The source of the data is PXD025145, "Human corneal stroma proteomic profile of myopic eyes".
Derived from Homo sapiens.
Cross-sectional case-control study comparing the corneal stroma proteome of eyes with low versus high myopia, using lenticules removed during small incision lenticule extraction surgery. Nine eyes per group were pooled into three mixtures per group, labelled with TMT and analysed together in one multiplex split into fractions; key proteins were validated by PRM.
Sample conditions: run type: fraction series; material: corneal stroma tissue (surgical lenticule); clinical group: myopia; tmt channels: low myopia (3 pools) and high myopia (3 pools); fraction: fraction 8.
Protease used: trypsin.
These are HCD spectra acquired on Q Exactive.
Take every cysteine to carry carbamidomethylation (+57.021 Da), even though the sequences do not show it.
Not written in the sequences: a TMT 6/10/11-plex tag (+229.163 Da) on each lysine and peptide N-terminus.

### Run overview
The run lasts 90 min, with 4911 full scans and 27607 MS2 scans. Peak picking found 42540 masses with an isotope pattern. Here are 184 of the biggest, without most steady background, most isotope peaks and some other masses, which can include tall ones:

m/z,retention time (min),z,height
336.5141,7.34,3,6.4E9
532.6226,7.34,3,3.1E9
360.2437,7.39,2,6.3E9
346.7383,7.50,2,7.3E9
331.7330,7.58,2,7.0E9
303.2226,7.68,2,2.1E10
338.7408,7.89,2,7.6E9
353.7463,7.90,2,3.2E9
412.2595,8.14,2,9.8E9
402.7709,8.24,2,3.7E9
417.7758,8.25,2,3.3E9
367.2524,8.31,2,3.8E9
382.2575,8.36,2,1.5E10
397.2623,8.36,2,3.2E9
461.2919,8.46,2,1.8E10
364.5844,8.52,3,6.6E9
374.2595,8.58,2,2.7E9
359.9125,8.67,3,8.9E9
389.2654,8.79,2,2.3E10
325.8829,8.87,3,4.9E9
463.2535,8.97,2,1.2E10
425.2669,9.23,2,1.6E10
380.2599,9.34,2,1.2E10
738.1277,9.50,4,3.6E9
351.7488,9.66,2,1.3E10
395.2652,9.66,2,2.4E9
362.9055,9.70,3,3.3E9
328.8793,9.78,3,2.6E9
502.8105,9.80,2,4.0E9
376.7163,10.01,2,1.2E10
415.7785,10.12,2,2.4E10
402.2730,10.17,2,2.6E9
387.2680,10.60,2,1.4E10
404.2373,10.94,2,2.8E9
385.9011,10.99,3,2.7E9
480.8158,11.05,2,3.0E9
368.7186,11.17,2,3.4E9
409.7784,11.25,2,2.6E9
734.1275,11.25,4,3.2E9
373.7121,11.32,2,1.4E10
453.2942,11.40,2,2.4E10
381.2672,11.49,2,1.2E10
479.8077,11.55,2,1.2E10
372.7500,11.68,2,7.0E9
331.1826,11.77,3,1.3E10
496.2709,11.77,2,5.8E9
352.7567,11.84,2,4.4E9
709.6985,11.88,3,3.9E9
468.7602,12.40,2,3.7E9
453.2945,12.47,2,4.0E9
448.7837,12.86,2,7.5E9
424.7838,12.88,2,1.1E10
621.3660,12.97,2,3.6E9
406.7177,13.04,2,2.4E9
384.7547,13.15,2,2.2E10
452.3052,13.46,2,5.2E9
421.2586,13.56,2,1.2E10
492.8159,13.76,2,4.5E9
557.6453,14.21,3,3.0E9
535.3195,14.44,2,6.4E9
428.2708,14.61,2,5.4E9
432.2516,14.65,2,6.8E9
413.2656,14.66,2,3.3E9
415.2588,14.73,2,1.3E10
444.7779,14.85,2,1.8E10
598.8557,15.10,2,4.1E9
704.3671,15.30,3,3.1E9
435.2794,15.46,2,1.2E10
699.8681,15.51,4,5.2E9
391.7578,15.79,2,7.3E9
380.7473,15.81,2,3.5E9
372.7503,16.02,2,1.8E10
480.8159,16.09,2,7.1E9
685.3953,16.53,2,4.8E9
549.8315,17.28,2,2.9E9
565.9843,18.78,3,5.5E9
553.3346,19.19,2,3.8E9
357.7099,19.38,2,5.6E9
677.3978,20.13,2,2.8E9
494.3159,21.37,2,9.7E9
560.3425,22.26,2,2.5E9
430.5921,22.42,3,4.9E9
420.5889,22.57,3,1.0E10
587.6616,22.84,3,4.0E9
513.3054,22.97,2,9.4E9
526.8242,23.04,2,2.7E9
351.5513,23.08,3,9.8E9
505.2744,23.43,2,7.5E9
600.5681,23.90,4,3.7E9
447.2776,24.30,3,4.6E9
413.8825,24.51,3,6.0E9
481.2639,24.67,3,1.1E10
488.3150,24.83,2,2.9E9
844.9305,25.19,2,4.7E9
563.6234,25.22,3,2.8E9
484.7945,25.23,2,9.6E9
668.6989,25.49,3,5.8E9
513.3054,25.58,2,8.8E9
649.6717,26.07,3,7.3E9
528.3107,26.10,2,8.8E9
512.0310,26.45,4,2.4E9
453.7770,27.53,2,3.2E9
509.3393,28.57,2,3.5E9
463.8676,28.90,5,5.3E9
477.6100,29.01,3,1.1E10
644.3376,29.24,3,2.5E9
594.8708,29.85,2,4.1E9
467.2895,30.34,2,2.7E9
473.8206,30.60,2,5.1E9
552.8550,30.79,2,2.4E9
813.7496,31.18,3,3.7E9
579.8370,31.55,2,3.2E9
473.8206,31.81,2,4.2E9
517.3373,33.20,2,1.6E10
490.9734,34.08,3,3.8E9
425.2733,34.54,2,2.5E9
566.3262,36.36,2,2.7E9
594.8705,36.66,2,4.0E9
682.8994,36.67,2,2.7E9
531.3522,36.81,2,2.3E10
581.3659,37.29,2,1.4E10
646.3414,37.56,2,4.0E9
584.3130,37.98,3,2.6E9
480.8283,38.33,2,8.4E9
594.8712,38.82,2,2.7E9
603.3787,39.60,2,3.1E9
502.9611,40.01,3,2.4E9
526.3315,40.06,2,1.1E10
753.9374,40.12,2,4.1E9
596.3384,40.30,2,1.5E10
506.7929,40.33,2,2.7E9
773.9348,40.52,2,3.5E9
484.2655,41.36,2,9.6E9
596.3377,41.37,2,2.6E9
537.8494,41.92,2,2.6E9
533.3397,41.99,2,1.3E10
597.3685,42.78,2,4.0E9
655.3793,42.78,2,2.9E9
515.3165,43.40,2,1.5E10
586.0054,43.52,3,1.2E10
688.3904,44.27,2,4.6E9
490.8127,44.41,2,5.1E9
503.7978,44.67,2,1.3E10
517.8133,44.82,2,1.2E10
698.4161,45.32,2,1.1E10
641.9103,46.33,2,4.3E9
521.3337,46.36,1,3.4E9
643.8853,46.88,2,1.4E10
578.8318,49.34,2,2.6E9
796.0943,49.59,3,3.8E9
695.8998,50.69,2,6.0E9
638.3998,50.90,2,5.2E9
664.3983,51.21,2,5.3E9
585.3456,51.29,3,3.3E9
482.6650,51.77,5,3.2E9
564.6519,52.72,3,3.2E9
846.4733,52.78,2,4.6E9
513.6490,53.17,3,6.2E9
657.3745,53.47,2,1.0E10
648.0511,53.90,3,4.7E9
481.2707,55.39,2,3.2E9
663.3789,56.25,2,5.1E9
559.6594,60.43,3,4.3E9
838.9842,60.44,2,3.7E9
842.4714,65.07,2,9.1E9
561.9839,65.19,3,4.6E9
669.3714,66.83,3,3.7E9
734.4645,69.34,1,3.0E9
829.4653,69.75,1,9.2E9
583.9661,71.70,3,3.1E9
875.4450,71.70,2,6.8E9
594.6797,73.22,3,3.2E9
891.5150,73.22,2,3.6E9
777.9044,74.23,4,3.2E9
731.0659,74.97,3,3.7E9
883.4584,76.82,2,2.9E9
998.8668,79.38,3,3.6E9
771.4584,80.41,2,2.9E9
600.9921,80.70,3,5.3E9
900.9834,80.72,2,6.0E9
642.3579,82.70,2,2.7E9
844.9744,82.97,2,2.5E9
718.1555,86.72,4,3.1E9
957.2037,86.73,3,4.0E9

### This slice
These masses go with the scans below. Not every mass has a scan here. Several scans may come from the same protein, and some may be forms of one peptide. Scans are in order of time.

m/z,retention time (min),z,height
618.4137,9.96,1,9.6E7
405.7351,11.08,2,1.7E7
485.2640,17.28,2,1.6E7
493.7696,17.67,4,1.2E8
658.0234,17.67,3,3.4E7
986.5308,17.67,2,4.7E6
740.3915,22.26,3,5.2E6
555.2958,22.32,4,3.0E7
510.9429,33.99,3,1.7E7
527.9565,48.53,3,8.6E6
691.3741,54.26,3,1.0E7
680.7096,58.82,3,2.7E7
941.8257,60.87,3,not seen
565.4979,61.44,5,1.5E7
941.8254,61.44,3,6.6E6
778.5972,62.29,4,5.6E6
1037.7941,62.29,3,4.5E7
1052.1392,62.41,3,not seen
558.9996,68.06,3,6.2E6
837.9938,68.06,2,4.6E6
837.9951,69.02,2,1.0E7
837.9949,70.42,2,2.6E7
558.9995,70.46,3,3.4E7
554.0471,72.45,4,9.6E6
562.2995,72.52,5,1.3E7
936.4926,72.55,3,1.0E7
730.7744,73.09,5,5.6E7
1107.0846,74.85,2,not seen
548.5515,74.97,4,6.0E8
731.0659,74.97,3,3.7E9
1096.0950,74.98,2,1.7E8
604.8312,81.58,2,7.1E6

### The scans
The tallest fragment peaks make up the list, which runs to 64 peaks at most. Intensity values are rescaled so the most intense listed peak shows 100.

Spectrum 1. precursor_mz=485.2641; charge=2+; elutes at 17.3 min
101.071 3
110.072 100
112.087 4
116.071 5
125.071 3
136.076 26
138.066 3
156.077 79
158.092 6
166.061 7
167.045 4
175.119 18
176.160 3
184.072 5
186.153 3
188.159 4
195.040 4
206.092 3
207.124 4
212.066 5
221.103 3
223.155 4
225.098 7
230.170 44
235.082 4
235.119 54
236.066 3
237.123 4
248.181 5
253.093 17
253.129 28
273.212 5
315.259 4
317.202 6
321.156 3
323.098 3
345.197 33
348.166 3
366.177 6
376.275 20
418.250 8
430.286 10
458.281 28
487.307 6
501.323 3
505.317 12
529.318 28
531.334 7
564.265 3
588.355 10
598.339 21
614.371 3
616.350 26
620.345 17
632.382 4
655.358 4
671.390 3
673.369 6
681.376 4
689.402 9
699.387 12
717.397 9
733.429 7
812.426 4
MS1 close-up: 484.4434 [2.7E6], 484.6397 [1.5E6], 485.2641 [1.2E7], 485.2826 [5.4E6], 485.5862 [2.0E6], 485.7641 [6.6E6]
Peptide candidates: {"DIASTPH": "very strong, 98%"}
From: Collagen alpha-2(VI) chain (COL6A2, P12110)
Fragment matches:
H immonium	110.072
y1-H2O	138.066
y1	156.077
tag ion	230.170
y2-H2O	235.119
y2	253.129
a1	317.202
b1	345.197
a2	430.286
b2	458.281
a3	501.323
b3	529.318
a4	588.355
b4-H2O	598.339
b4	616.350
a5	689.402
b5-H2O	699.387
b5	717.397

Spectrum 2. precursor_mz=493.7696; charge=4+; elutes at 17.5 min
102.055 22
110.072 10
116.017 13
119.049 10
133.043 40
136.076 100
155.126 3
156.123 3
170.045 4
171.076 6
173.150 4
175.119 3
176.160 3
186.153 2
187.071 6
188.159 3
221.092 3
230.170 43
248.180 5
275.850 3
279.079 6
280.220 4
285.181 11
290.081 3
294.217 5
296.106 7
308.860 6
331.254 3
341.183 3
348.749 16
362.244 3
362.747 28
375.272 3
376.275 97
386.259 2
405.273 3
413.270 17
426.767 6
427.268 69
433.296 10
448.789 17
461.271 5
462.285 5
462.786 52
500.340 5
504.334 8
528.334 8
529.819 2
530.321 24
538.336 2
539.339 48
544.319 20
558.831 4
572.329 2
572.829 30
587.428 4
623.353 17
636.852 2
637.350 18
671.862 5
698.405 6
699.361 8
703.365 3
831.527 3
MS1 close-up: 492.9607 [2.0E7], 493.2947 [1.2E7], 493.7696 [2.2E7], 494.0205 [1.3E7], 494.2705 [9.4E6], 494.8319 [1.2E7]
Peptide candidates: {"KHEAYGECYK": "very strong, 99%"}
From: Collagen alpha-2(VI) chain (COL6A2, P12110)
Fragment matches:
E immonium	102.055
H immonium	110.072
C(cam) immonium	133.043
Y immonium	136.076
GE internal	187.071
YG internal	221.092
tag ion	230.170
b3+++	285.181
EC internal	290.081
b1++	294.217
b4+++	308.860
b2++	362.747
y1	376.275
b3++	427.268
b4++	462.786
y2	539.339
b5++	544.319
b6++	572.829
b1	587.428
b7++	637.350

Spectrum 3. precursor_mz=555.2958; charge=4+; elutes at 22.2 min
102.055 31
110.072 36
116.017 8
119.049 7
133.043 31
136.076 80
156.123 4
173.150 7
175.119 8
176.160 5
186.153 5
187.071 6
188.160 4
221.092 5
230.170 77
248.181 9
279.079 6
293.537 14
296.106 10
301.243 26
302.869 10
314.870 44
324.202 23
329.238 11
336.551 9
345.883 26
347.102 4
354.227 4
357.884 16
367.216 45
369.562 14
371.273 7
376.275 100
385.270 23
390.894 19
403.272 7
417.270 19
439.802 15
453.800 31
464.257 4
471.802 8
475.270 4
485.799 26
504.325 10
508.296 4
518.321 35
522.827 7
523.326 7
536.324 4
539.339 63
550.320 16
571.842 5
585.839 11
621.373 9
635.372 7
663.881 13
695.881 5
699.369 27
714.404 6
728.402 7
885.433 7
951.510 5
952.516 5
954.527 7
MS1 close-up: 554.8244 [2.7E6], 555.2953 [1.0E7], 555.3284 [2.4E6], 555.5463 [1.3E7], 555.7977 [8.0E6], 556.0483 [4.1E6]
Relative to scan 2, this peptide measures about 246.10 Da heavier. Shared peaks include that scan's y1 and y2. Shifted by that mass, divided by the ion's charge: that scan's b1++ to 417.270 (b3++ here), b2++ to 485.799 (b4++ here), b3++ to 550.320 (b5++ here), b3+++ to 367.216 (b5+++ here), b4++ to 585.839 (b6++ here).
Peptide candidates: {"VM[+15.9949]KHEAYGECYK": "very strong, 99%"}
From: Collagen alpha-2(VI) chain (COL6A2, P12110)
Fragment matches:
E immonium	102.055
H immonium	110.072
C(cam) immonium	133.043
Y immonium	136.076
GE internal	187.071
YG internal	221.092
tag ion	230.170
a1	301.243
b4+++	324.202
b1	329.238
GEC internal	347.102
b5+++	367.216
y1	376.275
b6+++	390.894
b3++	417.270
b8+++	464.257
b4++	485.799
y2	539.339
b5++	550.320
b6++	585.839
b8++	695.881
y3	699.369
y5	885.433

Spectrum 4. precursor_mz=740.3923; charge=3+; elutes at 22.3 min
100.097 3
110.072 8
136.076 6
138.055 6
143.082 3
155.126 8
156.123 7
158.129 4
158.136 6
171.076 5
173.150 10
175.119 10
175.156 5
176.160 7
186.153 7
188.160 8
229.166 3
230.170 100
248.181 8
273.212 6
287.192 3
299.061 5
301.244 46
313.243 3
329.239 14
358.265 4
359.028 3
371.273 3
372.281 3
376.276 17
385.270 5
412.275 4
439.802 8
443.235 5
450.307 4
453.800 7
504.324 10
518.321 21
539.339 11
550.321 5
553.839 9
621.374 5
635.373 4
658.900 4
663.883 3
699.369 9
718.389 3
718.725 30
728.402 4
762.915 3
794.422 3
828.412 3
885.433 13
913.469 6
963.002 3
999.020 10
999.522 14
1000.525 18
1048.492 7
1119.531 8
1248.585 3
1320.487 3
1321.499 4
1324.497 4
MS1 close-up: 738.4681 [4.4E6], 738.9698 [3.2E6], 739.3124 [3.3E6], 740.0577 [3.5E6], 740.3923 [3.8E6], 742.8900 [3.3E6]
Peptide candidates: {"VM[+15.9949]KHEAYGECYK with an M+1 precursor": "strong, 90%", "VMKH[+15.9949]EAYGECYK with an M+1 precursor": "very weak, 10%"}
These differ only in where the modification sits.
From: Collagen alpha-2(VI) chain (COL6A2, P12110)
Fragment matches, assuming the first:
H immonium	110.072
Y immonium	136.076
tag ion	230.170
a1	301.244
b1	329.239
y1-H2O	358.265
y1	376.276
b2-CH4SO	412.275
y2	539.339
b5++	550.321
y3	699.369
precursor-CH4SO+++	718.725
y4	828.412
y5	885.433
y6	1048.492
y7	1119.531
y8	1248.585

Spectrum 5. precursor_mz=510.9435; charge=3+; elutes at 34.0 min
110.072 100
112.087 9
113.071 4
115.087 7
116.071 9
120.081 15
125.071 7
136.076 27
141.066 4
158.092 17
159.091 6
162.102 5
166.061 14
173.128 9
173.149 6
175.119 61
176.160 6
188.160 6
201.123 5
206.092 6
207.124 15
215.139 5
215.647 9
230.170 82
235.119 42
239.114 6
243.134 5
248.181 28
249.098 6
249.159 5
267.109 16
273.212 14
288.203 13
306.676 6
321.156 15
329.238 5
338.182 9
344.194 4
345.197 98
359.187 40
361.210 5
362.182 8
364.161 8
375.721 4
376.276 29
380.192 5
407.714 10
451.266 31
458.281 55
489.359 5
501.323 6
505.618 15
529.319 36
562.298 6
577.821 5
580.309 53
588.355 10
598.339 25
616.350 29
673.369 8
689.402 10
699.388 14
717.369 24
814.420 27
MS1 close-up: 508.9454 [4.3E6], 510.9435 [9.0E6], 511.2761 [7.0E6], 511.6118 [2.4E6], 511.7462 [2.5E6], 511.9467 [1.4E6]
Relative to scan 1, this peptide measures about 561.30 Da heavier. The peaks in common include scan 1's b1, b2, b3 and b4. Shifted by that mass: that scan's y1 to 717.369 (y5 here), y2 to 814.420 (y6 here).
Peptide candidates: {"DIASTPHELYR": "very strong, 99%"}
From: Collagen alpha-2(VI) chain (COL6A2, P12110)
Fragment matches:
H immonium	110.072
R-NH3 immonium	112.087
Y immonium	136.076
y1-NH3	158.092
y1	175.119
PH-CO internal	207.124
EL-CO internal	215.139
tag ion	230.170
PH internal	235.119
HE-CO internal	239.114
EL internal	243.134
HE-H2O internal	249.098
HE internal	267.109
y2-NH3	321.156
y2	338.182
b1	345.197
y5++	359.187
HEL-H2O internal	362.182
PHE internal	364.161
HEL internal	380.192
y6++	407.714
y3	451.266
b2	458.281
a3	501.323
b3	529.319
y4-H2O	562.298
y4	580.309
a4	588.355
b4-H2O	598.339
b4	616.350
b5-H2O	699.388
y5	717.369
y6	814.420

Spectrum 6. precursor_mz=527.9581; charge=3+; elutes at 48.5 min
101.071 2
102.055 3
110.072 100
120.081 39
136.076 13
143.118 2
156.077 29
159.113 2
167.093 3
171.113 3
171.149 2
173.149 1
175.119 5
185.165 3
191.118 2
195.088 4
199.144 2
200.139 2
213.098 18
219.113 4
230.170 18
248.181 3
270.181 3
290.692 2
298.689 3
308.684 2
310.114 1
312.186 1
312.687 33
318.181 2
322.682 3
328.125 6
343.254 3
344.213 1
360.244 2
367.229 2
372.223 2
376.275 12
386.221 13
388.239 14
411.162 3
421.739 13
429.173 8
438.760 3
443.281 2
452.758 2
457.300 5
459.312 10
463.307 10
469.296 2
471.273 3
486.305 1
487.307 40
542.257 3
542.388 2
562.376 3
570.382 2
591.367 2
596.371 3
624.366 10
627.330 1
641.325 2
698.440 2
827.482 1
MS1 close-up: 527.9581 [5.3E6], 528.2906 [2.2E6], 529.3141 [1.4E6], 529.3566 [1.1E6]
Peptide candidates: {"GTVHFAVVITDGH": "very strong, 99%"}
From: Collagen alpha-2(VI) chain (COL6A2, P12110)
Fragment matches:
H immonium	110.072
F immonium	120.081
AV-CO internal	143.118
y1	156.077
AV internal	171.113
VV-CO internal	171.149
FA-CO internal	191.118
y2-H2O	195.088
VV internal	199.144
y2	213.098
FA internal	219.113
tag ion	230.170
AVV internal	270.181
y3-H2O	310.114
b4++	312.687
FAV internal	318.181
y3	328.125
a2	360.244
b5++	386.221
b2	388.239
y4-H2O	411.162
b6++	421.739
y4	429.173
a3	459.312
b3-H2O	469.296
b7++	471.273
b3	487.307
y5	542.257
a4	596.371
b4	624.366
y6	641.325

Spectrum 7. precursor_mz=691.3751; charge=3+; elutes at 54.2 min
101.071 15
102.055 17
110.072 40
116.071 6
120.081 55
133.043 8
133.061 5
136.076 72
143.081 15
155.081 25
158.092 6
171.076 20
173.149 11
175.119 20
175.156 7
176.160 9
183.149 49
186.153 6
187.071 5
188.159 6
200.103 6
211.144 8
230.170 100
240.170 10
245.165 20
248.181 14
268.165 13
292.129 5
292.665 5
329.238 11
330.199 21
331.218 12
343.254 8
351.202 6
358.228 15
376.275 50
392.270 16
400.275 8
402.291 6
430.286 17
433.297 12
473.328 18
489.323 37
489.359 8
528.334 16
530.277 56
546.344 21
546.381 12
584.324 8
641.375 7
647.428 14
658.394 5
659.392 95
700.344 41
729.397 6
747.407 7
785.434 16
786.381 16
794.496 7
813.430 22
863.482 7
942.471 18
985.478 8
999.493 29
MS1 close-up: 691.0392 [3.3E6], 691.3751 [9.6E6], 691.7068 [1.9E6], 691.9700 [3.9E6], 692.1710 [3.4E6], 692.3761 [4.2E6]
Peptide candidates: {"QGDP[+15.9949]GIEGPIGFP[+15.9949]GP[+15.9949]K": "moderate, 75%", "something unlisted": "very weak, 25%"}
From: Collagen alpha-2(VI) chain (COL6A2, P12110), if the peptide is right
Fragment matches:
Q immonium	101.071
E immonium	102.055
F immonium	120.081
tag ion	230.170
y2++	245.165
GPI internal	268.165
y4++	330.199
b1	358.228
y1	376.275
y2	489.323
y3-H2O	528.334
b3	530.277
y3	546.344
y4	659.392
b5	700.344
a6	785.434
b6	813.430
y6	863.482
b7	942.471
b8	999.493

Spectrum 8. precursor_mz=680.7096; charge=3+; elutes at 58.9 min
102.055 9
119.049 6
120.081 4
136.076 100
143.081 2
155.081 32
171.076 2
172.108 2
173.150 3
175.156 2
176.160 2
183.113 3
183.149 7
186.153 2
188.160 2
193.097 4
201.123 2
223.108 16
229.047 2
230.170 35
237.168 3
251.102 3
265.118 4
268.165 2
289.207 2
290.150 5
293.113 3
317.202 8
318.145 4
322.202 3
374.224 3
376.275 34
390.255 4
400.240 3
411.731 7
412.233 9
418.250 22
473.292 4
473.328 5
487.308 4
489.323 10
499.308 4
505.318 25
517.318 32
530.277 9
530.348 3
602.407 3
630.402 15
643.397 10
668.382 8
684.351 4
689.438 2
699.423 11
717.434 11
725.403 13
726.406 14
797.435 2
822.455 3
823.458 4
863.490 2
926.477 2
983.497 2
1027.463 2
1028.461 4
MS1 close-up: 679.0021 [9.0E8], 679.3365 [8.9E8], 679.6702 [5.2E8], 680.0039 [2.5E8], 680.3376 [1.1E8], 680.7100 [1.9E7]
Peptide candidates: {"QGDPGIEGPIGFP[+15.9949]GPK": "weak, 40%", "something unlisted": "weak, 60%"}
From: Collagen alpha-2(VI) chain (COL6A2, P12110), if the peptide is right
Fragment matches:
E immonium	102.055
F immonium	120.081
tag ion	230.170
y2++	237.168
y4++	322.202
y1	376.275
y2	473.328
b3	530.277
y3	530.348
y4	643.397
b5	684.351
b6	797.435
b7	926.477
b8	983.497

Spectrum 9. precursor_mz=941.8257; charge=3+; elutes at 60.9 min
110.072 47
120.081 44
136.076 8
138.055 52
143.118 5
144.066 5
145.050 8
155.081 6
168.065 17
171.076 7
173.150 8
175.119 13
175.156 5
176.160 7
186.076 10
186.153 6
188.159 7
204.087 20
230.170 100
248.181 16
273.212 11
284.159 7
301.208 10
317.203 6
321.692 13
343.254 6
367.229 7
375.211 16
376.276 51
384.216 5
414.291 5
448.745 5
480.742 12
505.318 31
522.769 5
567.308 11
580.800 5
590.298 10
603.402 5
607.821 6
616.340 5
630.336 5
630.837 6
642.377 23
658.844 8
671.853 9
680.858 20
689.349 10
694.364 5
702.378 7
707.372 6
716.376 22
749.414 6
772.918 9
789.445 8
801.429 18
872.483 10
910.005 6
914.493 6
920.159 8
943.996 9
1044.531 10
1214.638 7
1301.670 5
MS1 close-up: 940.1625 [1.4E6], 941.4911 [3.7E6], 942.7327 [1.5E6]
Peptide candidates: {"ALCDRDVTVTAIGIGDM[+15.9949]FHEK with an M+1 precursor": "very strong, 99%"}
From: Collagen alpha-2(VI) chain (COL6A2, P12110)
Fragment matches:
H immonium	110.072
F immonium	120.081
tag ion	230.170
a1	273.212
b1	301.208
y3++	321.692
y1	376.276
b2	414.291
b6++	480.742
y2	505.318
b8++	580.800
b9++	630.336
b9++ M+1	630.837
y3	642.377
b10-H2O++	671.853
b10++	680.858
b4	689.349
b11-H2O++	707.372
b11++	716.376
b12++	772.918
y4	789.445
b13++	801.429
y5-CH4SO	872.483
precursor-CH4SO+++	920.159
b16++	943.996
y7-CH4SO	1044.531
y9-CH4SO	1214.638

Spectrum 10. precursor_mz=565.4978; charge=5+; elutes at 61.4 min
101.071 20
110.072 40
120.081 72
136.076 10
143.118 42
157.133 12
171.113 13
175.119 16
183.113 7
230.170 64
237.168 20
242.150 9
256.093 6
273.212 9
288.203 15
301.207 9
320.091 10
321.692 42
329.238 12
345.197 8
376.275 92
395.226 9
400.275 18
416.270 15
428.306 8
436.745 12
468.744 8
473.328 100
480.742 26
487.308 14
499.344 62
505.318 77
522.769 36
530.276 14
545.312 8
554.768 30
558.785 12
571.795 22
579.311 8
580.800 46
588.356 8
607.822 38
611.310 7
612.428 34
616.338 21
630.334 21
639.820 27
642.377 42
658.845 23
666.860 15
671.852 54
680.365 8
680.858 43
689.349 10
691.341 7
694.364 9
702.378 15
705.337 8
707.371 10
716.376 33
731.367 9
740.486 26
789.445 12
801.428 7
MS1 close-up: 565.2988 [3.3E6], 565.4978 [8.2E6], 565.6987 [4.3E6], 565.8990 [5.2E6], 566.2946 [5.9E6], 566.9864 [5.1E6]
Peptide candidates: {"ALCDRDVTVTAIGIGDM[+15.9949]FHEK with an M+1 precursor": "very strong, 99%"}
From: Collagen alpha-2(VI) chain (COL6A2, P12110)
Fragment matches:
H immonium	110.072
F immonium	120.081
IG-CO internal	143.118
IG internal	171.113
tag ion	230.170
AIG internal	242.150
a1	273.212
b1	301.207
GDM[+15.9949] internal	320.091
y3++	321.692
y1	376.275
y4++	395.226
y5-CH4SO++	436.745
y5++	468.744
b6++	480.742
y2-H2O	487.308
y2	505.318
y7-CH4SO++	522.769
b7++	530.276
y7++	554.768
b8-H2O++	571.795
y8-CH4SO++	579.311
b8++	580.800
y9-CH4SO++	607.822
y8++	611.310
b9++	630.334
y9++	639.820
y3	642.377
b10-H2O++	671.852
b10++	680.858
b4	689.349
b11-H2O++	707.371
b11++	716.376
y4	789.445
b13++	801.428

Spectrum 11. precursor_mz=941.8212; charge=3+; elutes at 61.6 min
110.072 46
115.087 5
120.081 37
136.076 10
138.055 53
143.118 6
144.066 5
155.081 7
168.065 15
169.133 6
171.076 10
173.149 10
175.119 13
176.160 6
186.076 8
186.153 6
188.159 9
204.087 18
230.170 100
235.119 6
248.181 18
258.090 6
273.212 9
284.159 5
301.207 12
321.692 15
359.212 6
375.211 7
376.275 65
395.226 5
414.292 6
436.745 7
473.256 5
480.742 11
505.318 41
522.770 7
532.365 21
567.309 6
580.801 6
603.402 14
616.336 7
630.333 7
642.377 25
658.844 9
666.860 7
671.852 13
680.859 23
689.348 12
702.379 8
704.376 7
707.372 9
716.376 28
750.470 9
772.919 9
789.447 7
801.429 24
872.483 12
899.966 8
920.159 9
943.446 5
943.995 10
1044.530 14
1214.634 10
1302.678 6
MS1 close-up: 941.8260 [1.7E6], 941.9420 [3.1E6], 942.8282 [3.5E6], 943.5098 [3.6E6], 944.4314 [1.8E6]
Peptide candidates: {"ALCDRDVTVTAIGIGDM[+15.9949]FHEK with an M+1 precursor": "very strong, 99%"}
From: Collagen alpha-2(VI) chain (COL6A2, P12110)
Fragment matches:
H immonium	110.072
F immonium	120.081
tag ion	230.170
a1	273.212
b1	301.207
y3++	321.692
y1	376.275
y4++	395.226
b2	414.292
b6++	480.742
y2	505.318
b8++	580.801
b9++	630.333
y3	642.377
b10-H2O++	671.852
b10++	680.859
b4	689.348
b11-H2O++	707.372
b11++	716.376
b12++	772.919
y4	789.447
b13++	801.429
y5-CH4SO	872.483
precursor-CH4SO+++	920.159
b6-NH3	943.446
b16++	943.995
y7-CH4SO	1044.530
y9-CH4SO	1214.634

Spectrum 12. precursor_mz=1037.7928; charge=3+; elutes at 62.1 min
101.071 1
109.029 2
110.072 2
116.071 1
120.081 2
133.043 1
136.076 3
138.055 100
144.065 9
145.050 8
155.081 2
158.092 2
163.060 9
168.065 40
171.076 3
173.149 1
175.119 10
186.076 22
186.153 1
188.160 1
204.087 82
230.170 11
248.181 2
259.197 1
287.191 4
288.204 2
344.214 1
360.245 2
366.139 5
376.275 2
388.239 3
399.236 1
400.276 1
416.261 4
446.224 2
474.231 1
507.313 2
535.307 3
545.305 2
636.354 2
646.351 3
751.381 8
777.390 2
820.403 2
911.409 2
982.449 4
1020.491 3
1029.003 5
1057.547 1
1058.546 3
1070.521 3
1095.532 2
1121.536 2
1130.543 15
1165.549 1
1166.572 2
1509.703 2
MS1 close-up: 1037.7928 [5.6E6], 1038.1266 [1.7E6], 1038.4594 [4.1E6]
Peptide candidates: {"GTFTDCALAN[+1054.3700]MTEQIR": "strong, 90%"}
From: Collagen alpha-2(VI) chain (COL6A2, P12110)
Fragment matches:
Q immonium	101.071
F immonium	120.081
C(cam) immonium	133.043
ox HexNAc fragment	138.055
ox HexNAc fragment	144.065
y1-NH3	158.092
ox HexNAc-2H2O	168.065
y1	175.119
ox HexNAc-H2O	186.076
ox HexNAc	204.087
tag ion	230.170
a1	259.197
b1	287.191
y2	288.204
a2	360.245
ox HexHexNAc	366.139
b2	388.239
y3-NH3	399.236
y3	416.261
y7++	446.224
a3	507.313
b3	535.307
y4	545.305
b4	636.354
y5	646.351
b5	751.381
y6	777.390
b6	911.409
b7	982.449
Y0++	1029.003
y9-H2O	1057.547
b8	1095.532
Y1++	1130.543
b9	1166.572

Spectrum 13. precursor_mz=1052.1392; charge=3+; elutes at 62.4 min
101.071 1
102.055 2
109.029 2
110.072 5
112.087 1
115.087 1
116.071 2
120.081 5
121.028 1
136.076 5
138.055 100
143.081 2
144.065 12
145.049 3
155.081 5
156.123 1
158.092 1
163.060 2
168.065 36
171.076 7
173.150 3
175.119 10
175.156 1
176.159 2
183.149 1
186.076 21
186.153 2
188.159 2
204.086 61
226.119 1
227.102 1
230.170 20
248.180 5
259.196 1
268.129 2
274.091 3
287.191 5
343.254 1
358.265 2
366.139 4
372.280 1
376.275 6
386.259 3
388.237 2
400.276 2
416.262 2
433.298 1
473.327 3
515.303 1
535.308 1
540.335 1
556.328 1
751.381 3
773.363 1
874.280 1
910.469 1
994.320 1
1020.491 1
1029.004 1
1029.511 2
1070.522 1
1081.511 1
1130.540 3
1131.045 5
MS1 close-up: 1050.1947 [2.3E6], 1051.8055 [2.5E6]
Peptide candidates: {"GTFTDCALAN[+1095.3966]MTEQIR with an M+2 precursor": "strong, 90%"}
From: Collagen alpha-2(VI) chain (COL6A2, P12110)
Fragment matches:
Q immonium	101.071
E immonium	102.055
R-NH3 immonium	112.087
F immonium	120.081
ox HexNAc fragment	138.055
ox HexNAc fragment	144.065
y1-NH3	158.092
ox HexNAc-2H2O	168.065
y1	175.119
ox HexNAc-H2O	186.076
ox HexNAc	204.086
tag ion	230.170
a1	259.196
b1	287.191
ox HexHexNAc	366.139
b2	388.237
y3	416.262
b3	535.308
b5	751.381
Y0++	1029.004
Y0++ M+1	1029.511
Y1++	1130.540
Y1++ M+1	1131.045

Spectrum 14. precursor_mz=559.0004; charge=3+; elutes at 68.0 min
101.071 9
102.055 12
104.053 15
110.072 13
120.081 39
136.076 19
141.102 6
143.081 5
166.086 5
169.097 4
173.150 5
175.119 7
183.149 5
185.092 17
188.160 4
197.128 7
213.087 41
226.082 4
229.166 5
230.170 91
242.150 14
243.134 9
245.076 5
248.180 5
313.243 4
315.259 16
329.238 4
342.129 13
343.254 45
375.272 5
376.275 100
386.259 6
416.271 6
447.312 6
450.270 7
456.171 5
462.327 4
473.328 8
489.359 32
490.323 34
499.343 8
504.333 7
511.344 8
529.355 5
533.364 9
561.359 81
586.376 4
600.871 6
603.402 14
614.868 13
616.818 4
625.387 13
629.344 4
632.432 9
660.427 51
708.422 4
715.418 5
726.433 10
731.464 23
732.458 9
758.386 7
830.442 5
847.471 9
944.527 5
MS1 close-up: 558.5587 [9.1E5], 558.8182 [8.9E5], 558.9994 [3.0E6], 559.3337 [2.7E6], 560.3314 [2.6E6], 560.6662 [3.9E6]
Peptide candidates: {"LFAVAPN[+0.9840]Q[+0.9840]NLK": "strong, 95%"}
From: Collagen alpha-2(VI) chain (COL6A2, P12110)
Fragment matches:
F immonium	120.081
AP-CO internal	141.102
AP internal	169.097
PN[+0.9840]-CO internal	185.092
PN[+0.9840] internal	213.087
tag ion	230.170
AVA internal	242.150
N[+0.9840]Q[+0.9840] internal	245.076
a1	315.259
PN[+0.9840]Q[+0.9840] internal	342.129
b1	343.254
y1	376.275
PN[+0.9840]Q[+0.9840]N internal	456.171
a2	462.327
y2	489.359
b2	490.323
a3	533.364
b3	561.359
y3-NH3	586.376
y3	603.402
a4	632.432
b4	660.427
y4-NH3	715.418
b5	731.464
y5-NH3	830.442
y5	847.471
y6	944.527

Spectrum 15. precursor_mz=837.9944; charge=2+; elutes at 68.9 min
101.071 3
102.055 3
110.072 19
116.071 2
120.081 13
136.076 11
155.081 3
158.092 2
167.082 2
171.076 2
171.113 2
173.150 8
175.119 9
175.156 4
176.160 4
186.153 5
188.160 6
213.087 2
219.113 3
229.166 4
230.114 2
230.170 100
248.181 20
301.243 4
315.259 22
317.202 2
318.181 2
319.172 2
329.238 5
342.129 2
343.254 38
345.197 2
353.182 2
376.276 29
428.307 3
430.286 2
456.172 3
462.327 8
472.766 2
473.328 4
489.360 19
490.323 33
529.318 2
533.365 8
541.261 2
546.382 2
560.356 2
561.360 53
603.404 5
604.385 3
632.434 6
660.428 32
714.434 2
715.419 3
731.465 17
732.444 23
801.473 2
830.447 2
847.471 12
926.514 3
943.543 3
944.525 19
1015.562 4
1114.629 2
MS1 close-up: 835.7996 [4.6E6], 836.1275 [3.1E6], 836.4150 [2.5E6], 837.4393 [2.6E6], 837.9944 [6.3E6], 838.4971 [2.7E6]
Same neutral mass as scan 14, in a different charge state. A modification may sit on another residue here, which would move the fragments between the two sites. The peaks in common include that scan's b2, b3, b4, b5, y1, y2, y5 and y6.
Peptide candidates: {"LFAVAPN[+0.9840]QN[+0.9840]LK": "weak, 55%", "LFAVAPN[+0.9840]Q[+0.9840]NLK": "weak, 45%"}
These differ only in where the modification sits.
From: Collagen alpha-2(VI) chain (COL6A2, P12110)
Fragment matches, assuming the first:
Q immonium	101.071
F immonium	120.081
AV internal	171.113
PN[+0.9840] internal	213.087
FA internal	219.113
tag ion	230.170
a1	315.259
FAV internal	318.181
b1	343.254
y1	376.276
PN[+0.9840]QN[+0.9840] internal	456.172
a2	462.327
y6++	472.766
y2	489.360
b2	490.323
a3	533.365
b3	561.360
y3	604.385
a4	632.434
b4	660.428
y4-H2O	714.434
y4-NH3	715.419
b5	731.465
y4	732.444
y5-NH3	830.447
y5	847.471
b7-NH3	926.514
b7	943.543
y6	944.525
y7	1015.562
y8	1114.629

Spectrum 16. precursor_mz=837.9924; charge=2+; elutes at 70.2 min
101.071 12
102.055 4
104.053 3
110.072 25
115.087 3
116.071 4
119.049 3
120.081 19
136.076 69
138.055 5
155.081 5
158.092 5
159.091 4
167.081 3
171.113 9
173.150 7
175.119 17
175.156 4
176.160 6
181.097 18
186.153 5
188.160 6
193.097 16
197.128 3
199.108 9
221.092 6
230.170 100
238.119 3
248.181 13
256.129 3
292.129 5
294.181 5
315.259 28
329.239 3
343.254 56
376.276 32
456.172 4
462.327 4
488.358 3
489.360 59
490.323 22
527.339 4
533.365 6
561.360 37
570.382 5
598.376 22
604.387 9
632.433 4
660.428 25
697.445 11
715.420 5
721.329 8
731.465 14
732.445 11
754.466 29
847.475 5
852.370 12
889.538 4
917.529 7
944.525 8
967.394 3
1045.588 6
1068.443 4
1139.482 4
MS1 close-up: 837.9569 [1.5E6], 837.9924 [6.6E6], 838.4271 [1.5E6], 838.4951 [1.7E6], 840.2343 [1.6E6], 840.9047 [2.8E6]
The same neutral mass as scan 14, in a different charge state, but 2 min later. A modification may sit on another residue here, which would move the fragments between the two sites. The peaks in common include scan 14's b2, b3, b4, b5, y1, y2, y5 and y6.
Peptide candidates: {"LFAVAPN[+0.9840]QN[+0.9840]LK": "strong, 95%"}
From: Collagen alpha-2(VI) chain (COL6A2, P12110)
Fragment matches:
Q immonium	101.071
F immonium	120.081
tag ion	230.170
a1	315.259
b1	343.254
y1	376.276
PN[+0.9840]QN[+0.9840] internal	456.172
a2	462.327
y2	489.360
b2	490.323
a3	533.365
b3	561.360
y3	604.387
a4	632.433
b4	660.428
y4-NH3	715.420
b5	731.465
y4	732.445
y5	847.475
y6	944.525

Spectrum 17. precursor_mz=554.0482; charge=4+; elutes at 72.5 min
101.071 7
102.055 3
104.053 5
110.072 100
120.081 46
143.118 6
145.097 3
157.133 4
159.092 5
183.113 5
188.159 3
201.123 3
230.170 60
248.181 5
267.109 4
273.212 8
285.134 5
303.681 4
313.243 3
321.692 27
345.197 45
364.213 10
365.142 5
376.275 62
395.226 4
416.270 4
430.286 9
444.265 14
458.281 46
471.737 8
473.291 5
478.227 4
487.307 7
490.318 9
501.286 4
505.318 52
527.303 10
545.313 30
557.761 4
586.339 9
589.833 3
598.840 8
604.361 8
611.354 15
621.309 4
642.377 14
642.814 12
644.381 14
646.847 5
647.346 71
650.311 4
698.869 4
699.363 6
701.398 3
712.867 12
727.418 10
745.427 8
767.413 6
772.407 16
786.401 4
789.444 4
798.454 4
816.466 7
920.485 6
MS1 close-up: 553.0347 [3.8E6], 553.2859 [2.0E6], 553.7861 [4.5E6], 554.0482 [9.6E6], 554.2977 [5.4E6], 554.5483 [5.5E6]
Peptide candidates: {"DVTVTAIGIGDMFHEK, carrying a sodium ion in place of a proton (+21.982 Da) at an undetermined site": "strong, 90%"}
From: Collagen alpha-2(VI) chain (COL6A2, P12110)
Fragment matches:
E immonium	102.055
M immonium	104.053
H immonium	110.072
F immonium	120.081
VT-H2O internal	183.113
VT internal	201.123
tag ion	230.170
HE internal	267.109
FH internal	285.134
y3++	321.692
b1	345.197
GIGD[+21.9819] internal	365.142
y1	376.275
y4++	395.226
a2	416.270
b2	444.265
y2-H2O	487.307
y2	505.318
b3-H2O	527.303
b3	545.313
y7++	557.761
y3	642.377
y9++	642.814
b4	644.381
b5-H2O	727.418
b5	745.427
y4	789.444
b6-H2O	798.454
b6	816.466
y5	920.485

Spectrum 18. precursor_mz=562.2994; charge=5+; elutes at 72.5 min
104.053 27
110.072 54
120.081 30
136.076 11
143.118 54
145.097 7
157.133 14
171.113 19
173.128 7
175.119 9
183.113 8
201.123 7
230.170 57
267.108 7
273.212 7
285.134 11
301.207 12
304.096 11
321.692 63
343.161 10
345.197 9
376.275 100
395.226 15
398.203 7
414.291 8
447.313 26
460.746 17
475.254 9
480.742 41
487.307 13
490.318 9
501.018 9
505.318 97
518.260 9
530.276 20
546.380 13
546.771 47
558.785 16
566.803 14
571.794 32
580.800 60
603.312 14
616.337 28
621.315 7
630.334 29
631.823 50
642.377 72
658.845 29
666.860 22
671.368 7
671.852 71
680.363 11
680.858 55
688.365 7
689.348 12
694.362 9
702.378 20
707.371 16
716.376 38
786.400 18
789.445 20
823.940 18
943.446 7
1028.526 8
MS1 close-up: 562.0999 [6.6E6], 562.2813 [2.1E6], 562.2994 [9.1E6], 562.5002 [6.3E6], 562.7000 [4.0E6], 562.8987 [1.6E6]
Peptide candidates: {"ALCDRDVTVTAIGIGDMFHEK with an M+1 precursor": "very strong, 99%"}
From: Collagen alpha-2(VI) chain (COL6A2, P12110)
Fragment matches:
M immonium	104.053
H immonium	110.072
F immonium	120.081
IG-CO internal	143.118
IG internal	171.113
VT-CO internal	173.128
VT-H2O internal	183.113
VT internal	201.123
tag ion	230.170
HE internal	267.108
a1	273.212
FH internal	285.134
b1	301.207
GDM internal	304.096
y3++	321.692
GIGD internal	343.161
y1	376.275
y4++	395.226
b2	414.291
y5++	460.746
b6++	480.742
y2-H2O	487.307
y2	505.318
y6++	518.260
b7++	530.276
y7++	546.771
b8-H2O++	571.794
b8++	580.800
y8++	603.312
y15+++	616.337
b9++	630.334
y9++	631.823
y3	642.377
b10-H2O++	671.852
b10++	680.858
y10++	688.365
b4	689.348
b11-H2O++	707.371
b11++	716.376
y4	789.445
y13++	823.940
b6-NH3	943.446

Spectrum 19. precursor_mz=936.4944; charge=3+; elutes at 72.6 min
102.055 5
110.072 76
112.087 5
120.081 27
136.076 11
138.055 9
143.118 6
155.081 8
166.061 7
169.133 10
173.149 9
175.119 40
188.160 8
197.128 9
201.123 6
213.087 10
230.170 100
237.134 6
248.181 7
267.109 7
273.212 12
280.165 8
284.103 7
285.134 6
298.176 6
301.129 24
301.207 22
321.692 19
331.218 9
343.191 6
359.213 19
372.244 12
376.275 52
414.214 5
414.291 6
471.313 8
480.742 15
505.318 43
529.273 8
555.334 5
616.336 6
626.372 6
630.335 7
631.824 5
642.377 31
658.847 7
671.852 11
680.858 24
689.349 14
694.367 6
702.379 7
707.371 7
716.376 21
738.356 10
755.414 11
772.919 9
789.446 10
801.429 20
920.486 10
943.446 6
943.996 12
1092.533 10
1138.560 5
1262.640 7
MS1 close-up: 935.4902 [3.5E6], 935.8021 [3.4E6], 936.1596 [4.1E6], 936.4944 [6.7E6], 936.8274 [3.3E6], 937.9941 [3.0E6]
Peptide candidates: {"ALCDRDVTVTAIGIGDMFHEK with an M+1 precursor": "very strong, 99%"}
From: Collagen alpha-2(VI) chain (COL6A2, P12110)
Fragment matches:
E immonium	102.055
H immonium	110.072
R-NH3 immonium	112.087
F immonium	120.081
VT internal	201.123
tag ion	230.170
HE internal	267.109
a1	273.212
FH internal	285.134
b1	301.207
y3++	321.692
y1	376.275
b2	414.291
b6++	480.742
y2	505.318
b9++	630.335
y9++	631.824
y3	642.377
b10-H2O++	671.852
b10++	680.858
b4	689.349
b11-H2O++	707.371
b11++	716.376
b12++	772.919
y4	789.446
b13++	801.429
y5	920.486
b6-NH3	943.446
b16++	943.996
y7	1092.533
y9	1262.640

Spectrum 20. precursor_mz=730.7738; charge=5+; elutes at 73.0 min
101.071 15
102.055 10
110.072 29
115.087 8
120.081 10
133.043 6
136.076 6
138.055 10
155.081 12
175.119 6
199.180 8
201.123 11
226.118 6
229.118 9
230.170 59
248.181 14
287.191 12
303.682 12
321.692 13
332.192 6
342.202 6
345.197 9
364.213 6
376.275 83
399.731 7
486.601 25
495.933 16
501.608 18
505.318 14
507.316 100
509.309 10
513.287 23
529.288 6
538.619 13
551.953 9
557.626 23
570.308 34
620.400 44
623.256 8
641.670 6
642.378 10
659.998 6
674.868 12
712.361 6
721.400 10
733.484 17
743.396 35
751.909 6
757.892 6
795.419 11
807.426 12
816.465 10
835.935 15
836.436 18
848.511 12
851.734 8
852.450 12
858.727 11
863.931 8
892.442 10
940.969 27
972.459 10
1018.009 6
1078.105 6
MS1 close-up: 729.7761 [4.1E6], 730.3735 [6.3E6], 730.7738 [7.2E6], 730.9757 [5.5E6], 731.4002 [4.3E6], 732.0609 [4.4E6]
Peptide candidates: {"DDDLN[+0.9840]LRALCDRDVTVTAIGIGDMFHEK with an M+1 precursor": "weak, 40%", "something unlisted": "weak, 60%"}
From: Collagen alpha-2(VI) chain (COL6A2, P12110), if the peptide is right
Fragment matches:
E immonium	102.055
H immonium	110.072
F immonium	120.081
C(cam) immonium	133.043
tag ion	230.170
y3++	321.692
b1	345.197
y1	376.275
y2	505.318
y3	642.378

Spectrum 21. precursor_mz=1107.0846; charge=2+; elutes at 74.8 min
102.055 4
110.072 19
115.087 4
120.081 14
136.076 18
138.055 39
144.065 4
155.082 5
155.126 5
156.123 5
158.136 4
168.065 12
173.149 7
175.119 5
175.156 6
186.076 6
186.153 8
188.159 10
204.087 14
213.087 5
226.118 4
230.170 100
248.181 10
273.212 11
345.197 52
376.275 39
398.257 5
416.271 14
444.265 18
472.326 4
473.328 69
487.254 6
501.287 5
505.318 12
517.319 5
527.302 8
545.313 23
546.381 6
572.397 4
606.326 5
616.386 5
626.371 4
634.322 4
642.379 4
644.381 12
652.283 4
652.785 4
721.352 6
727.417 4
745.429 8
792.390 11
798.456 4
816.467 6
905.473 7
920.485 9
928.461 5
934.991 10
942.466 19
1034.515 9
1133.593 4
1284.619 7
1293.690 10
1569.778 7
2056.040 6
The same neutral mass as scan 17, at another charge, but 2 min later. The peaks in common include scan 17's b3, b4, b5, b6, y1, y2, y3 and y5.
Peptide candidates: {"DVTVTAIGIGDMFHEK with a sodium ion in place of a proton (+21.982 Da); the site is not settled": "strong, 90%"}
From: Collagen alpha-2(VI) chain (COL6A2, P12110)
Fragment matches:
E immonium	102.055
H immonium	110.072
F immonium	120.081
tag ion	230.170
b1	345.197
y1	376.275
a2	416.271
b2	444.265
y2	505.318
a3	517.319
b3-H2O	527.302
b3	545.313
a4	616.386
b4-H2O	626.371
y3	642.379
b4	644.381
b5-H2O	727.417
b5	745.429
b6-H2O	798.456
b6	816.467
y5	920.485
y15++	934.991
y9	1284.619
b11	1293.690
y12	1569.778

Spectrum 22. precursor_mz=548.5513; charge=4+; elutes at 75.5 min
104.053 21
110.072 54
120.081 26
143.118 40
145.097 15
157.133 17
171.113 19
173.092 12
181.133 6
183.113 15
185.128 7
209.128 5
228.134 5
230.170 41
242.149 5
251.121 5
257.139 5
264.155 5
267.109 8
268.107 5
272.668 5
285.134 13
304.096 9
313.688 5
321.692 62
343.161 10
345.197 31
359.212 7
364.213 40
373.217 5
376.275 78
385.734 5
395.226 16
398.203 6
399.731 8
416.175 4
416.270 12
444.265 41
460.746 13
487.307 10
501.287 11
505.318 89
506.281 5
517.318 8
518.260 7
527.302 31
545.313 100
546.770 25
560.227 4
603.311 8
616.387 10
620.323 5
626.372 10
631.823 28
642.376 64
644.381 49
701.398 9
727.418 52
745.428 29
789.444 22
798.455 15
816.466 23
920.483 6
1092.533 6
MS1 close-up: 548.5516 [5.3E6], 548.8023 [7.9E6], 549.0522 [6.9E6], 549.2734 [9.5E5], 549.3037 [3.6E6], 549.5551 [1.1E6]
Compared with scan 21, this peptide measures about 21.98 Da lighter. Recurring here: that scan's b3, b4, b5, b6, y1, y2, y3 and y5.
Peptide candidates: {"DVTVTAIGIGDMFHEK": "very strong, 99%"}
From: Collagen alpha-2(VI) chain (COL6A2, P12110)
Fragment matches:
M immonium	104.053
H immonium	110.072
F immonium	120.081
IG-CO internal	143.118
TA-CO internal	145.097
AI-CO internal	157.133
IG internal	171.113
TA internal	173.092
AI internal	185.128
GIG internal	228.134
tag ion	230.170
AIG internal	242.149
FH-CO internal	257.139
HE internal	267.109
FH internal	285.134
GDM internal	304.096
y3++	321.692
GIGD internal	343.161
b1	345.197
y1	376.275
y4++	395.226
MFH internal	416.175
a2	416.270
b2	444.265
y5++	460.746
y2-H2O	487.307
y2	505.318
a3	517.318
y6++	518.260
b3-H2O	527.302
b3	545.313
y7++	546.770
y8++	603.311
a4	616.387
b4-H2O	626.372
y9++	631.823
y3	642.376
b4	644.381
b5-H2O	727.418
b5	745.428
y4	789.444
b6-H2O	798.455
b6	816.466
y5	920.483
y7	1092.533

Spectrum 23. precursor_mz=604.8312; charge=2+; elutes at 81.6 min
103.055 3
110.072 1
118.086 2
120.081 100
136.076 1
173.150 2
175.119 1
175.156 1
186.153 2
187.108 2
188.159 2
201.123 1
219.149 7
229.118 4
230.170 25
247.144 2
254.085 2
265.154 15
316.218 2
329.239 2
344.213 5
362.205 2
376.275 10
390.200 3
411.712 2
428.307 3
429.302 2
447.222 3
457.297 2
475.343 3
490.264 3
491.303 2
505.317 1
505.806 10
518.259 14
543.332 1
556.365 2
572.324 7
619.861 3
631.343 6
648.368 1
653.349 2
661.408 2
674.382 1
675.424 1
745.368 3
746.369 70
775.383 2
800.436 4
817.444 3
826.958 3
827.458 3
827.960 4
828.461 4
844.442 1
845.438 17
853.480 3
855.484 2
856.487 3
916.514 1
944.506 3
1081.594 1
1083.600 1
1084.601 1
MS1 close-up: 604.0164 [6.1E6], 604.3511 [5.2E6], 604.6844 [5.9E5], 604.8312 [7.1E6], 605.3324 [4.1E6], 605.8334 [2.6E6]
Peptide candidates: {"CGALDVVFV": "very strong, 99%"}
From: Collagen alpha-2(VI) chain (COL6A2, P12110)
Fragment matches:
y1	118.086
F immonium	120.081
LD-CO internal	201.123
LD internal	229.118
tag ion	230.170
y2-H2O	247.144
y2	265.154
a1	362.205
b1	390.200
b2	447.222
a3	490.264
b3	518.259
b4	631.343
b5	746.369
a6	817.444
b6	845.438
a7	916.514
b7	944.506

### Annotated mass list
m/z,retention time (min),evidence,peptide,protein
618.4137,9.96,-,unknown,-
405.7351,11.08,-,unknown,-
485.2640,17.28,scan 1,DIASTPH,COL6A2
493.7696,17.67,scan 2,KHEAYGECYK,COL6A2
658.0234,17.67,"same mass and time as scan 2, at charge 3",KHEAYGECYK,COL6A2
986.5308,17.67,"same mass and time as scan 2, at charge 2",KHEAYGECYK,COL6A2
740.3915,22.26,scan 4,VM[+15.9949]KHEAYGECYK with an M+1 precursor (site uncertain),COL6A2
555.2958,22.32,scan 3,VM[+15.9949]KHEAYGECYK,COL6A2
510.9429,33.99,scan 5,DIASTPHELYR,COL6A2
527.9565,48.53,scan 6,GTVHFAVVITDGH,COL6A2
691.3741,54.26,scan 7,QGDP[+15.9949]GIEGPIGFP[+15.9949]GP[+15.9949]K (uncertain),"COL6A2, if the peptide is right"
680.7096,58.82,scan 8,QGDPGIEGPIGFP[+15.9949]GPK (only a guess),"COL6A2, if the peptide is right"
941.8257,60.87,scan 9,ALCDRDVTVTAIGIGDM[+15.9949]FHEK with an M+1 precursor,COL6A2
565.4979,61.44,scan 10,ALCDRDVTVTAIGIGDM[+15.9949]FHEK with an M+1 precursor,COL6A2
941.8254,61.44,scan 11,ALCDRDVTVTAIGIGDM[+15.9949]FHEK with an M+1 precursor,COL6A2
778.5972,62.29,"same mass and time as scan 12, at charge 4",GTFTDCALAN[+1054.3700]MTEQIR,COL6A2
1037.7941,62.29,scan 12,GTFTDCALAN[+1054.3700]MTEQIR,COL6A2
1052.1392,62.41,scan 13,GTFTDCALAN[+1095.3966]MTEQIR with an M+2 precursor,COL6A2
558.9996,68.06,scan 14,LFAVAPN[+0.9840]Q[+0.9840]NLK,COL6A2
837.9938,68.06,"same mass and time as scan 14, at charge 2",LFAVAPN[+0.9840]Q[+0.9840]NLK,COL6A2
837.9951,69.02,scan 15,LFAVAPN[+0.9840]QN[+0.9840]LK (site uncertain),COL6A2
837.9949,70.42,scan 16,LFAVAPN[+0.9840]QN[+0.9840]LK,COL6A2
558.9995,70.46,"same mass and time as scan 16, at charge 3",LFAVAPN[+0.9840]QN[+0.9840]LK,COL6A2
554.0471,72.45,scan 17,"DVTVTAIGIGDMFHEK and a sodium ion in place of a proton (+21.982 Da), position not fixed by the fragments",COL6A2
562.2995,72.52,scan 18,ALCDRDVTVTAIGIGDMFHEK with an M+1 precursor,COL6A2
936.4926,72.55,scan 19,ALCDRDVTVTAIGIGDMFHEK with an M+1 precursor,COL6A2
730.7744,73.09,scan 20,DDDLN[+0.9840]LRALCDRDVTVTAIGIGDMFHEK with an M+1 precursor (only a guess),"COL6A2, if the peptide is right"
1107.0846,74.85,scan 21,"DVTVTAIGIGDMFHEK plus a sodium ion in place of a proton (+21.982 Da), site not determined",COL6A2
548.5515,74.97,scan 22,DVTVTAIGIGDMFHEK,COL6A2
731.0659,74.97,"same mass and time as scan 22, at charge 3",DVTVTAIGIGDMFHEK,COL6A2
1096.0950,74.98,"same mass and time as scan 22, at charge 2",DVTVTAIGIGDMFHEK,COL6A2
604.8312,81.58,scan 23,CGALDVVFV,COL6A2

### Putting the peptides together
- Scans 1, 2, 3, 4, 5, 6, 9, 10, 11, 12, 13, 14, 15, 16, 17, 18, 19, 21, 22 and 23: 10 peptides of Collagen alpha-2(VI) chain (COL6A2, P12110). These scans cover residues 131-146, 152-164, 187-197, 203-213, 237-248, 611-619 and 746-766 of its 1019 residues. Scans 7, 8 and 20 may belong here too.